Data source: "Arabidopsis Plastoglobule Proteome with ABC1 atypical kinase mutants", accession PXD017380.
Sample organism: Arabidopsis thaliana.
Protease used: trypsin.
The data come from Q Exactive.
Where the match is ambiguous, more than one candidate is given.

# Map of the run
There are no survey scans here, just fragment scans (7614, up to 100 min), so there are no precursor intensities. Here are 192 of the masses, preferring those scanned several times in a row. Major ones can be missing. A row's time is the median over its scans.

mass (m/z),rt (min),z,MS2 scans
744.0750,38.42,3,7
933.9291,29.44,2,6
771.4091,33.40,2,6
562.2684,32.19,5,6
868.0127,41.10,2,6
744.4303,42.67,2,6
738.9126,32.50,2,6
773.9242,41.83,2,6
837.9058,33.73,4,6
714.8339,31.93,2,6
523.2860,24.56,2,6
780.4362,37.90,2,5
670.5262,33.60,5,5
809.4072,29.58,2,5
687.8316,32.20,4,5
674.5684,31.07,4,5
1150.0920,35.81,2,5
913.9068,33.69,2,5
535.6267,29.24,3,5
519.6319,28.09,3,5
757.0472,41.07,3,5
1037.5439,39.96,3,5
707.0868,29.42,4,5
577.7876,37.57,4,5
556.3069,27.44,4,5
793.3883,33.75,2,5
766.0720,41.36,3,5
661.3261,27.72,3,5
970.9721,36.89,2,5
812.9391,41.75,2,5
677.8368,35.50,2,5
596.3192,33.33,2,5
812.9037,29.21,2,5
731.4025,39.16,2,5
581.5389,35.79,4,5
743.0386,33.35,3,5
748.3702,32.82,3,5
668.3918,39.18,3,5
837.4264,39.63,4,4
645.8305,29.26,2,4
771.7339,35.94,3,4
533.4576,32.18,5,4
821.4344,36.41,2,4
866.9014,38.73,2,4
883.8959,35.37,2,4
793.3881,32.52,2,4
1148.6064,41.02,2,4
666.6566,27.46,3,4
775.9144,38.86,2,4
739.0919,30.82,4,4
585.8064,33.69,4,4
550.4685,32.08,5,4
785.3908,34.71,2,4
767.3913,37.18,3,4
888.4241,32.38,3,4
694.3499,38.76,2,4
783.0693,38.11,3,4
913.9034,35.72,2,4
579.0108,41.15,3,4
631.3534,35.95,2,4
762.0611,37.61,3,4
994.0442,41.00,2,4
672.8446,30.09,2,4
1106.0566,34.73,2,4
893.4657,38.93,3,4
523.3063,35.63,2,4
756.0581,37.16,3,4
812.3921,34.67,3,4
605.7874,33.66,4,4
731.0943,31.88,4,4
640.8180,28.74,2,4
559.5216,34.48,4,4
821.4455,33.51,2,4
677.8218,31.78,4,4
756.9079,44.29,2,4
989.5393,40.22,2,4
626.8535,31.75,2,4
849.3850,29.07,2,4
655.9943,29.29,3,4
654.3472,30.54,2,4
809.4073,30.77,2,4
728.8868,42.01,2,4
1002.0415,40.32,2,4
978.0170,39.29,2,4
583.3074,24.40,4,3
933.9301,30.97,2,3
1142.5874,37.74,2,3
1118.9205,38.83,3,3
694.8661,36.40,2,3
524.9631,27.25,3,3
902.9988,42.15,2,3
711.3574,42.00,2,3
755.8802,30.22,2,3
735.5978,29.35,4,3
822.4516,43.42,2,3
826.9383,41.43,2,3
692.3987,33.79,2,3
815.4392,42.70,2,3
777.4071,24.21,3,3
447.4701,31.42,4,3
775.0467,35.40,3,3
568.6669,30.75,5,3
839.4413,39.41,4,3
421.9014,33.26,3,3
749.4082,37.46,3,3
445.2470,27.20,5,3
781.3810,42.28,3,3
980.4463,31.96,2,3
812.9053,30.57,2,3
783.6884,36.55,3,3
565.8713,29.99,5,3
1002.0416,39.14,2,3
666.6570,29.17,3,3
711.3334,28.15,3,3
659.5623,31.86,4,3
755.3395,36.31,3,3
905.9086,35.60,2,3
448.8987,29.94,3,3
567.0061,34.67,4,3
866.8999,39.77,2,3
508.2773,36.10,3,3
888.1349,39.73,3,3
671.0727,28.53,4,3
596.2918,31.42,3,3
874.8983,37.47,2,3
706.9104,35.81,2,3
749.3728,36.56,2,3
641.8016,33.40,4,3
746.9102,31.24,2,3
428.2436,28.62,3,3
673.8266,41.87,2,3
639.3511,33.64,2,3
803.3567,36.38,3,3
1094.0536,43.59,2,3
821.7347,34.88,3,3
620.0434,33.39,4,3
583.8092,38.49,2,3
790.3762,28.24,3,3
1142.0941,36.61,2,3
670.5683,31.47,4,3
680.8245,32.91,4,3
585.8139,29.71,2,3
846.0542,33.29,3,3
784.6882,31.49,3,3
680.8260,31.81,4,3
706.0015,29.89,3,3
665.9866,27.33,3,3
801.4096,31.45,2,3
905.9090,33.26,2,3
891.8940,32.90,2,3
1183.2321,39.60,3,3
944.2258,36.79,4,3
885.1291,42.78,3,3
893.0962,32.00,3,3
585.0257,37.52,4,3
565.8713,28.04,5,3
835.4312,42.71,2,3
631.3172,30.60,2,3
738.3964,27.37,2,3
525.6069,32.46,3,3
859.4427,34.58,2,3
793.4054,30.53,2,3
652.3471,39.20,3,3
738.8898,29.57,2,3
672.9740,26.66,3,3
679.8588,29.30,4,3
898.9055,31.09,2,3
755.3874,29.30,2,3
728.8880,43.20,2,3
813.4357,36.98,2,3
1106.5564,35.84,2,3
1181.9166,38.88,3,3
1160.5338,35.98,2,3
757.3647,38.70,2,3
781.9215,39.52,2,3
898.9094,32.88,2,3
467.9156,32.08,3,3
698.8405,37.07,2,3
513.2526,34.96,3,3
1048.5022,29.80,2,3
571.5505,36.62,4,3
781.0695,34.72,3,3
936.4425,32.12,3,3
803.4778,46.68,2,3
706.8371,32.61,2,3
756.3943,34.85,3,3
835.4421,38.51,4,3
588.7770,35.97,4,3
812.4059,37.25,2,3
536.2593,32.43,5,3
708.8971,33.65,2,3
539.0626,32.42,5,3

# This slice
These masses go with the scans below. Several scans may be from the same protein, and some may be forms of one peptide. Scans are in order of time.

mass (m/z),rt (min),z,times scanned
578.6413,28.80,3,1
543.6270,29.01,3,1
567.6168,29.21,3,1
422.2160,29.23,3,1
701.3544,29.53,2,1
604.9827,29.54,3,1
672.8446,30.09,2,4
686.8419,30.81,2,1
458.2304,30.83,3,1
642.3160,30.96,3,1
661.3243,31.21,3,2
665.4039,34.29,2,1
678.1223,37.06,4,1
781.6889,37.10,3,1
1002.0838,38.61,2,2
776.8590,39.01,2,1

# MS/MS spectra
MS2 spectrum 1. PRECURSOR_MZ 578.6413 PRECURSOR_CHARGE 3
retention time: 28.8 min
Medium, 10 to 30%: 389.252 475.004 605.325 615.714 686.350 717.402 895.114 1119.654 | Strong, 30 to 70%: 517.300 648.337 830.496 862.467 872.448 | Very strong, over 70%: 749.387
Peptide candidates:
* SVIKSNGGELTMGAIEK (prob. 90%)
Source protein: Allene oxide synthase, chloroplastic (CYP74A, Q96242)
Assignments:
| m/z | ion |
|---|---|
| 517.300 | y5 |
| 648.337 | y6 |
| 749.387 | y7 |
| 862.467 | y8 |
| 872.448 | b9 |

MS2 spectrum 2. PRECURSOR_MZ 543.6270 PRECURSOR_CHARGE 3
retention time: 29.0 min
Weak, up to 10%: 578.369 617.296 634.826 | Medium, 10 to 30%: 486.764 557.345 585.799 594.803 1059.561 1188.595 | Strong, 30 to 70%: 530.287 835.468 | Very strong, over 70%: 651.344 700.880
Peptide candidates:
* DLVIESHDAAFK[Carbamidomethyl]VK (prob. 65%)
* DLVIESHDAAFKVK[Carbamidomethyl] (prob. 5%)
* something else (prob. 30%)
Same sequence; the site is what is uncertain.
Source protein: Allene oxide synthase, chloroplastic (CYP74A, Q96242), if the peptide is right
Assignments (first sequence):
| m/z | ion |
|---|---|
| 486.764 | y8++ |
| 530.287 | y9++ |
| 578.369 | y4 |
| 585.799 | y10-H2O++ |
| 594.803 | y10++ |
| 651.344 | y11++ |
| 700.880 | y12++ |
| 835.468 | y7 |
| 1059.561 | y9 |
| 1188.595 | y10 |

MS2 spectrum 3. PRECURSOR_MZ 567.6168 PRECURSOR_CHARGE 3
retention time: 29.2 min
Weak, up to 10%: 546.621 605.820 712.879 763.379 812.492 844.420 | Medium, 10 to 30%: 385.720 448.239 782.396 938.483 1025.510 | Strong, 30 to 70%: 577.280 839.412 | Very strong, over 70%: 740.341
Peptide candidates:
* M[Oxidation]ELTK[Carbamidomethyl]SVVYEC[Carbamidomethyl]LR (prob. 85%)
* something else (prob. 15%)
Source protein: Allene oxide synthase, chloroplastic (CYP74A, Q96242)
Assignments:
| m/z | ion |
|---|---|
| 448.239 | y3 |
| 577.280 | y4 |
| 605.820 | y9++ |
| 712.879 | y11++ |
| 740.341 | y5 |
| 763.379 | b6 |
| 839.412 | y6 |
| 844.420 | b7-H2O |
| 938.483 | y7 |
| 1025.510 | y8 |

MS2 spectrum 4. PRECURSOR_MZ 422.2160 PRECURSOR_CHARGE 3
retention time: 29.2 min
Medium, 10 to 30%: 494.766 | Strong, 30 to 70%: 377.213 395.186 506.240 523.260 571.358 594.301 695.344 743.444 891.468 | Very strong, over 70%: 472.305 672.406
Peptide candidates:
* FEPPVTAQYGR (prob. 99%)
Source protein: Allene oxide synthase, chloroplastic (CYP74A, Q96242)
Assignments:
| m/z | ion |
|---|---|
| 494.766 | y9++ |
| 506.240 | y4-NH3 |
| 523.260 | y4 |
| 594.301 | y5 |
| 695.344 | y6 |
| 891.468 | y8 |

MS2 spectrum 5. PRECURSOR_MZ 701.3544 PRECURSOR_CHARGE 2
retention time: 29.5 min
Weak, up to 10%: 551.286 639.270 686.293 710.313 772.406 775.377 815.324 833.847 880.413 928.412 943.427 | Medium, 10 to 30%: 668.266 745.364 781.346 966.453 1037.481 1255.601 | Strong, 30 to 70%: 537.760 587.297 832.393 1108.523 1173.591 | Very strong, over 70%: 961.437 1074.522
Peptide candidates:
* DLVIESH[Carbamidomethyl]DAAFK (prob. 75%)
* something else (prob. 25%)
Source protein: Allene oxide synthase, chloroplastic (CYP74A, Q96242), if the peptide is right
Assignments:
| m/z | ion |
|---|---|
| 537.760 | y9++ |
| 551.286 | y5 |
| 587.297 | y10++ |
| 745.364 | y6 |
| 832.393 | y7 |
| 943.427 | y8-H2O |
| 961.437 | y8 |
| 966.453 | b8 |
| 1037.481 | b9 |
| 1074.522 | y9 |
| 1108.523 | b10 |
| 1173.591 | y10 |
| 1255.601 | b11 |

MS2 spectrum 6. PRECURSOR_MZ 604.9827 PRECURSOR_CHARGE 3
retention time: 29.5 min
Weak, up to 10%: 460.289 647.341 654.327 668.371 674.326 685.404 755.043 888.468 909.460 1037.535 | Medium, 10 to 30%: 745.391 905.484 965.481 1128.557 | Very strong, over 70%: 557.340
Peptide candidates:
* VKAGEM[Oxidation]LYGYQPLATR (prob. 90%)
Source protein: Allene oxide synthase, chloroplastic (CYP74A, Q96242)
Assignments:
| m/z | ion |
|---|---|
| 460.289 | y4 |
| 557.340 | y5 |
| 668.371 | y6-NH3 |
| 685.404 | y6 |
| 745.391 | b7 |
| 888.468 | y8-NH3 |
| 905.484 | y8 |
| 965.481 | b9 |
| 1128.557 | b10 |

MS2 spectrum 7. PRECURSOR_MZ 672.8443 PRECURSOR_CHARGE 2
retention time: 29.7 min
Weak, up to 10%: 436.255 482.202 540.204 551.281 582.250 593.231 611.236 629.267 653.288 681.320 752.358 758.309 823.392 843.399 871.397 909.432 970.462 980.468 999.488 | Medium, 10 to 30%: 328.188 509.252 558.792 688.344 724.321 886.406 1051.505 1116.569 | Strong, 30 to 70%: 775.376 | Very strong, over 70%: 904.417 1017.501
Peptide candidates:
* DLVIESHDAAFK (prob. 99%)
Source protein: Allene oxide synthase, chloroplastic (CYP74A, Q96242)
Assignments:
| m/z | ion |
|---|---|
| 328.188 | b3 |
| 436.255 | y4 |
| 509.252 | y9++ |
| 551.281 | y5 |
| 558.792 | y10++ |
| 688.344 | y6 |
| 775.376 | y7 |
| 886.406 | y8-H2O |
| 904.417 | y8 |
| 909.432 | b8 |
| 980.468 | b9 |
| 999.488 | y9-H2O |
| 1017.501 | y9 |
| 1051.505 | b10 |
| 1116.569 | y10 |

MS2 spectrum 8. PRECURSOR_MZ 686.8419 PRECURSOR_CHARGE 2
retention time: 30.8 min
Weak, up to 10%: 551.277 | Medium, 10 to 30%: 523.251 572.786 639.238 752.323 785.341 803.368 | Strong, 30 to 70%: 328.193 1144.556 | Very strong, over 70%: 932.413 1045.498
Peptide candidates:
* DLVIES[Formyl]HDAAFK (prob. 40%)
* something else (prob. 60%)
Source protein: Allene oxide synthase, chloroplastic (CYP74A, Q96242), if the peptide is right
Assignments:
| m/z | ion |
|---|---|
| 523.251 | y9++ |
| 551.277 | y5 |
| 572.786 | y10++ |
| 803.368 | y7 |
| 932.413 | y8 |
| 1045.498 | y9 |
| 1144.556 | y10 |

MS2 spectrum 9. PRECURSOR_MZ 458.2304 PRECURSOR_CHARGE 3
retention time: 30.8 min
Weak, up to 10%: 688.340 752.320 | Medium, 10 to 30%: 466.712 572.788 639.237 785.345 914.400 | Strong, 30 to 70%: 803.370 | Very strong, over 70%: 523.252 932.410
Peptide candidates:
* DLVIES[Formyl]HDAAFK (prob. 40%)
* something else (prob. 60%)
Source protein: Allene oxide synthase, chloroplastic (CYP74A, Q96242), if the peptide is right
Assignments:
| m/z | ion |
|---|---|
| 466.712 | y8++ |
| 523.252 | y9++ |
| 572.788 | y10++ |
| 688.340 | y6 |
| 785.345 | y7-H2O |
| 803.370 | y7 |
| 914.400 | y8-H2O |
| 932.410 | y8 |

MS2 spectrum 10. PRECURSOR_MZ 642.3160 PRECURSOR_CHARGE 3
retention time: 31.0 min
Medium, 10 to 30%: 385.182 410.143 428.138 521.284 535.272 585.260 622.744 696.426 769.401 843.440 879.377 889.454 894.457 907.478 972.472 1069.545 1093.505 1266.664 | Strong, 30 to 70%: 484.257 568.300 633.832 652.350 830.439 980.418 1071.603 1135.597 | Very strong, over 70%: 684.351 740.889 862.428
Peptide candidates:
* SNGGELTMGAIEKM[Oxidation]ELTK (prob. 90%)
Source protein: Allene oxide synthase, chloroplastic (CYP74A, Q96242)
Assignments:
| m/z | ion |
|---|---|
| 428.138 | b5-NH3 |
| 568.300 | y10++ |
| 633.832 | y11++ |
| 652.350 | y12-CH4SO++ |
| 684.351 | y12++ |
| 740.889 | y13++ |
| 862.428 | y16++ |
| 894.457 | y7 |
| 1071.603 | y10-CH4SO |
| 1135.597 | y10 |
| 1266.664 | y11 |

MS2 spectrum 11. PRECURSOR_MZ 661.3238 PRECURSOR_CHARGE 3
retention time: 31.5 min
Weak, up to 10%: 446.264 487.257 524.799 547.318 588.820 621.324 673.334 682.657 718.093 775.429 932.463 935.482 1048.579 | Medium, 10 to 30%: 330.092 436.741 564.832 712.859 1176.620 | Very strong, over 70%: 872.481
Peptide candidates:
* SNGGELTM[Oxidation]GAIEK[Carbamidomethyl]MELTK (prob. 30%)
* SNGGELTM[Oxidation]GAIE[Carbamidomethyl]KMELTK (prob. 5%)
* something else (prob. 65%)
Same sequence; the site is what is uncertain.
Source protein: Allene oxide synthase, chloroplastic (CYP74A, Q96242), if the peptide is right
Assignments (first sequence):
| m/z | ion |
|---|---|
| 524.799 | y8++ |
| 588.820 | y10++ |
| 621.324 | y5 |
| 712.859 | y12++ |
| 935.482 | y7 |
| 1048.579 | y8 |
| 1176.620 | y10 |

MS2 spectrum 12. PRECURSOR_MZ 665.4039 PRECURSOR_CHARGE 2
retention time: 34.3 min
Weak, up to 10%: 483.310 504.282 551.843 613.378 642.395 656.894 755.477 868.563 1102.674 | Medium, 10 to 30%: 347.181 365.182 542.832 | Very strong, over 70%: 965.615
Peptide candidates:
* NLHPLLSIGLPR (prob. 90%)
Source protein: Allene oxide synthase, chloroplastic (CYP74A, Q96242)
Assignments:
| m/z | ion |
|---|---|
| 347.181 | b3-H2O |
| 483.310 | y9++ |
| 542.832 | y10-H2O++ |
| 551.843 | y10++ |
| 642.395 | y6 |
| 656.894 | p-NH3++ |
| 755.477 | y7 |
| 868.563 | y8 |
| 965.615 | y9 |
| 1102.674 | y10 |

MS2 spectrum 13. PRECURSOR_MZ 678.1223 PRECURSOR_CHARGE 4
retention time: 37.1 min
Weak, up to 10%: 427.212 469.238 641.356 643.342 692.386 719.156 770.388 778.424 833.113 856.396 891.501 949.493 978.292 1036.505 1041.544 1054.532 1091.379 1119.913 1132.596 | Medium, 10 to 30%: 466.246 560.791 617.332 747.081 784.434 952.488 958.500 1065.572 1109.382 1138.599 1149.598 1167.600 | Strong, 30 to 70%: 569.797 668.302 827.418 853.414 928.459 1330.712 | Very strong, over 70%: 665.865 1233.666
Peptide candidates:
* VIEEPLIHTFSLPPALVK[Carbamidomethyl]SDYQR (prob. 40%)
* something else (prob. 60%)
Source protein: Allene oxide synthase, chloroplastic (CYP74A, Q96242), if the peptide is right
Assignments:
| m/z | ion |
|---|---|
| 427.212 | y6++ |
| 466.246 | y3 |
| 617.332 | y10++ |
| 665.865 | y11++ |
| 668.302 | y5 |
| 747.081 | y19+++ |
| 778.424 | b14-H2O++ |
| 833.113 | y21+++ |
| 853.414 | y6 |
| 949.493 | y16-H2O++ |
| 952.488 | y7 |
| 958.500 | y16++ |
| 1065.572 | y8 |
| 1233.666 | y10 |
| 1330.712 | y11 |

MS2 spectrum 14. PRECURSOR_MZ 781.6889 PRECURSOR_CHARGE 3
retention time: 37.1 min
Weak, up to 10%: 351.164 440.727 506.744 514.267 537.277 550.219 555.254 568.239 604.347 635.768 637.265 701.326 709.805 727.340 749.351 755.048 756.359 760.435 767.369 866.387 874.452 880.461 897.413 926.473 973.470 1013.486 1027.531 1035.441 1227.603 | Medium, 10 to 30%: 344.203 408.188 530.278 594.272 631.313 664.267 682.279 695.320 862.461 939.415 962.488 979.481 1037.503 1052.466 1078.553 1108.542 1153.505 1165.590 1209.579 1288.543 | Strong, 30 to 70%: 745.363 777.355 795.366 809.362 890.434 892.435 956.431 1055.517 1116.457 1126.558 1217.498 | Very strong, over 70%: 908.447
Peptide candidates:
* EEATHNLLFATC[Carbamidomethyl]FNTWGGM[Oxidation]K (prob. 99%)
Source protein: Allene oxide synthase, chloroplastic (CYP74A, Q96242)
Assignments:
| m/z | ion |
|---|---|
| 408.188 | y4 |
| 550.219 | b5-H2O |
| 568.239 | b5 |
| 594.272 | y5 |
| 635.768 | y11-H2O++ |
| 664.267 | b6-H2O |
| 682.279 | b6 |
| 695.320 | y6 |
| 709.805 | y12-NH3++ |
| 745.363 | y7-CH4SO |
| 767.369 | a7 |
| 777.355 | b7-H2O |
| 795.366 | b7 |
| 809.362 | y7 |
| 866.387 | b15-H2O++ |
| 890.434 | b8-H2O |
| 892.435 | y8-CH4SO |
| 908.447 | b8 |
| 939.415 | y8-NH3 |
| 956.431 | y8 |
| 1037.503 | b9-H2O |
| 1052.466 | y9-CH4SO |
| 1055.517 | b9 |
| 1108.542 | b10-H2O |
| 1116.457 | y9 |
| 1126.558 | b10 |
| 1153.505 | y10-CH4SO |
| 1209.579 | b11-H2O |
| 1217.498 | y10 |
| 1227.603 | b11 |
| 1288.543 | y11 |

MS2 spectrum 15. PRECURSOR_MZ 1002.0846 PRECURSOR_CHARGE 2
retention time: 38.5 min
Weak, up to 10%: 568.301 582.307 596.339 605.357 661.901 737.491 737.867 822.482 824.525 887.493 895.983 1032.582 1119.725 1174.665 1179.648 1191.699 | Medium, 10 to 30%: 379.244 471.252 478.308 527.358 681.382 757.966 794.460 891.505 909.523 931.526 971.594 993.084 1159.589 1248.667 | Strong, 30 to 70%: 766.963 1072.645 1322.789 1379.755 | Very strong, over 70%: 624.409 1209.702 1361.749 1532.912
Peptide candidates:
* VIEEPLIHTFSLPPALVK (prob. 99%)
Source protein: Allene oxide synthase, chloroplastic (CYP74A, Q96242)
Assignments:
| m/z | ion |
|---|---|
| 471.252 | b4 |
| 527.358 | y5 |
| 568.301 | b5 |
| 596.339 | y11-H2O++ |
| 605.357 | y11++ |
| 624.409 | y6 |
| 661.901 | y12++ |
| 681.382 | b6 |
| 737.491 | y7 |
| 757.966 | y14-H2O++ |
| 766.963 | y14++ |
| 794.460 | b7 |
| 822.482 | y15-H2O++ |
| 824.525 | y8 |
| 887.493 | y16-NH3++ |
| 931.526 | b8 |
| 971.594 | y9 |
| 993.084 | p-H2O++ |
| 1032.582 | b9 |
| 1072.645 | y10 |
| 1179.648 | b10 |
| 1191.699 | y11-H2O |
| 1209.702 | y11 |
| 1248.667 | b11-H2O |
| 1322.789 | y12 |
| 1361.749 | b12-H2O |
| 1379.755 | b12 |
| 1532.912 | y14 |

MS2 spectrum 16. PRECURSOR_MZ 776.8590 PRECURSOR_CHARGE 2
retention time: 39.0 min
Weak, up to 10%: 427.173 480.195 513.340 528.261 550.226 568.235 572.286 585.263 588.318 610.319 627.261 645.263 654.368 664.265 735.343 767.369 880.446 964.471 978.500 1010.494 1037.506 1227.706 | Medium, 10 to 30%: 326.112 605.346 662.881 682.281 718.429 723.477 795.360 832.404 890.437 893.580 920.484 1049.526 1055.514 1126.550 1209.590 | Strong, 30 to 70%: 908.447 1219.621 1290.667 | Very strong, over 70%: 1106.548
Relative to scan 14, the neutral mass is about 790.34 Da lighter. Recurring here: scan 14's b5, b6, b7, b8, b9 and b10. Shifted by that mass: scan 14's y9 to 326.112 (y2 here).
Peptide candidates:
* EEATHNLLFATC[Carbamidomethyl]F (prob. 99%)
Source protein: Allene oxide synthase, chloroplastic (CYP74A, Q96242)
Assignments:
| m/z | ion |
|---|---|
| 326.112 | y2 |
| 480.195 | y4-H2O |
| 528.261 | b9++ |
| 550.226 | b5-H2O |
| 568.235 | b5 |
| 627.261 | y5-H2O |
| 645.263 | y5 |
| 664.265 | b6-H2O |
| 682.281 | b6 |
| 767.369 | a7 |
| 795.360 | b7 |
| 880.446 | a8 |
| 890.437 | b8-H2O |
| 908.447 | b8 |
| 1037.506 | b9-H2O |
| 1055.514 | b9 |
| 1126.550 | b10 |
| 1209.590 | b11-H2O |

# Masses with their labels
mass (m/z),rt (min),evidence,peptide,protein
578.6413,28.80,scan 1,SVIKSNGGELTMGAIEK,CYP74A
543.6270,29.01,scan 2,DLVIESHDAAFK[Carbamidomethyl]VK (uncertain),"CYP74A, if the peptide is right"
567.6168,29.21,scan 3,M[Oxidation]ELTK[Carbamidomethyl]SVVYEC[Carbamidomethyl]LR,CYP74A
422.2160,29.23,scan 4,FEPPVTAQYGR,CYP74A
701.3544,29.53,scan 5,DLVIESH[Carbamidomethyl]DAAFK (uncertain),"CYP74A, if the peptide is right"
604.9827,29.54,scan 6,VKAGEM[Oxidation]LYGYQPLATR,CYP74A
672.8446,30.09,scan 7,DLVIESHDAAFK,CYP74A
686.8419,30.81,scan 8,DLVIES[Formyl]HDAAFK (only a guess),"CYP74A, if the peptide is right"
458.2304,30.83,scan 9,DLVIES[Formyl]HDAAFK (only a guess),"CYP74A, if the peptide is right"
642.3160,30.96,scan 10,SNGGELTMGAIEKM[Oxidation]ELTK,CYP74A
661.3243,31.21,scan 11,SNGGELTM[Oxidation]GAIEK[Carbamidomethyl]MELTK (only a guess),"CYP74A, if the peptide is right"
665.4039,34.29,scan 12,NLHPLLSIGLPR,CYP74A
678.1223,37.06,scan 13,VIEEPLIHTFSLPPALVK[Carbamidomethyl]SDYQR (only a guess),"CYP74A, if the peptide is right"
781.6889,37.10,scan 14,EEATHNLLFATC[Carbamidomethyl]FNTWGGM[Oxidation]K,CYP74A
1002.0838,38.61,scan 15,VIEEPLIHTFSLPPALVK,CYP74A
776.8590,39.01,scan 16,EEATHNLLFATC[Carbamidomethyl]F,CYP74A

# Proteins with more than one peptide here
- Scans 1, 3, 4, 6, 7, 10, 12, 14, 15 and 16: 10 peptides of Allene oxide synthase, chloroplastic (CYP74A, Q96242). These scans cover residues 250-279, 308-327, 354-394 and 398-425 of its 518 residues. Scans 2, 5, 8, 9, 11 and 13 may belong here too.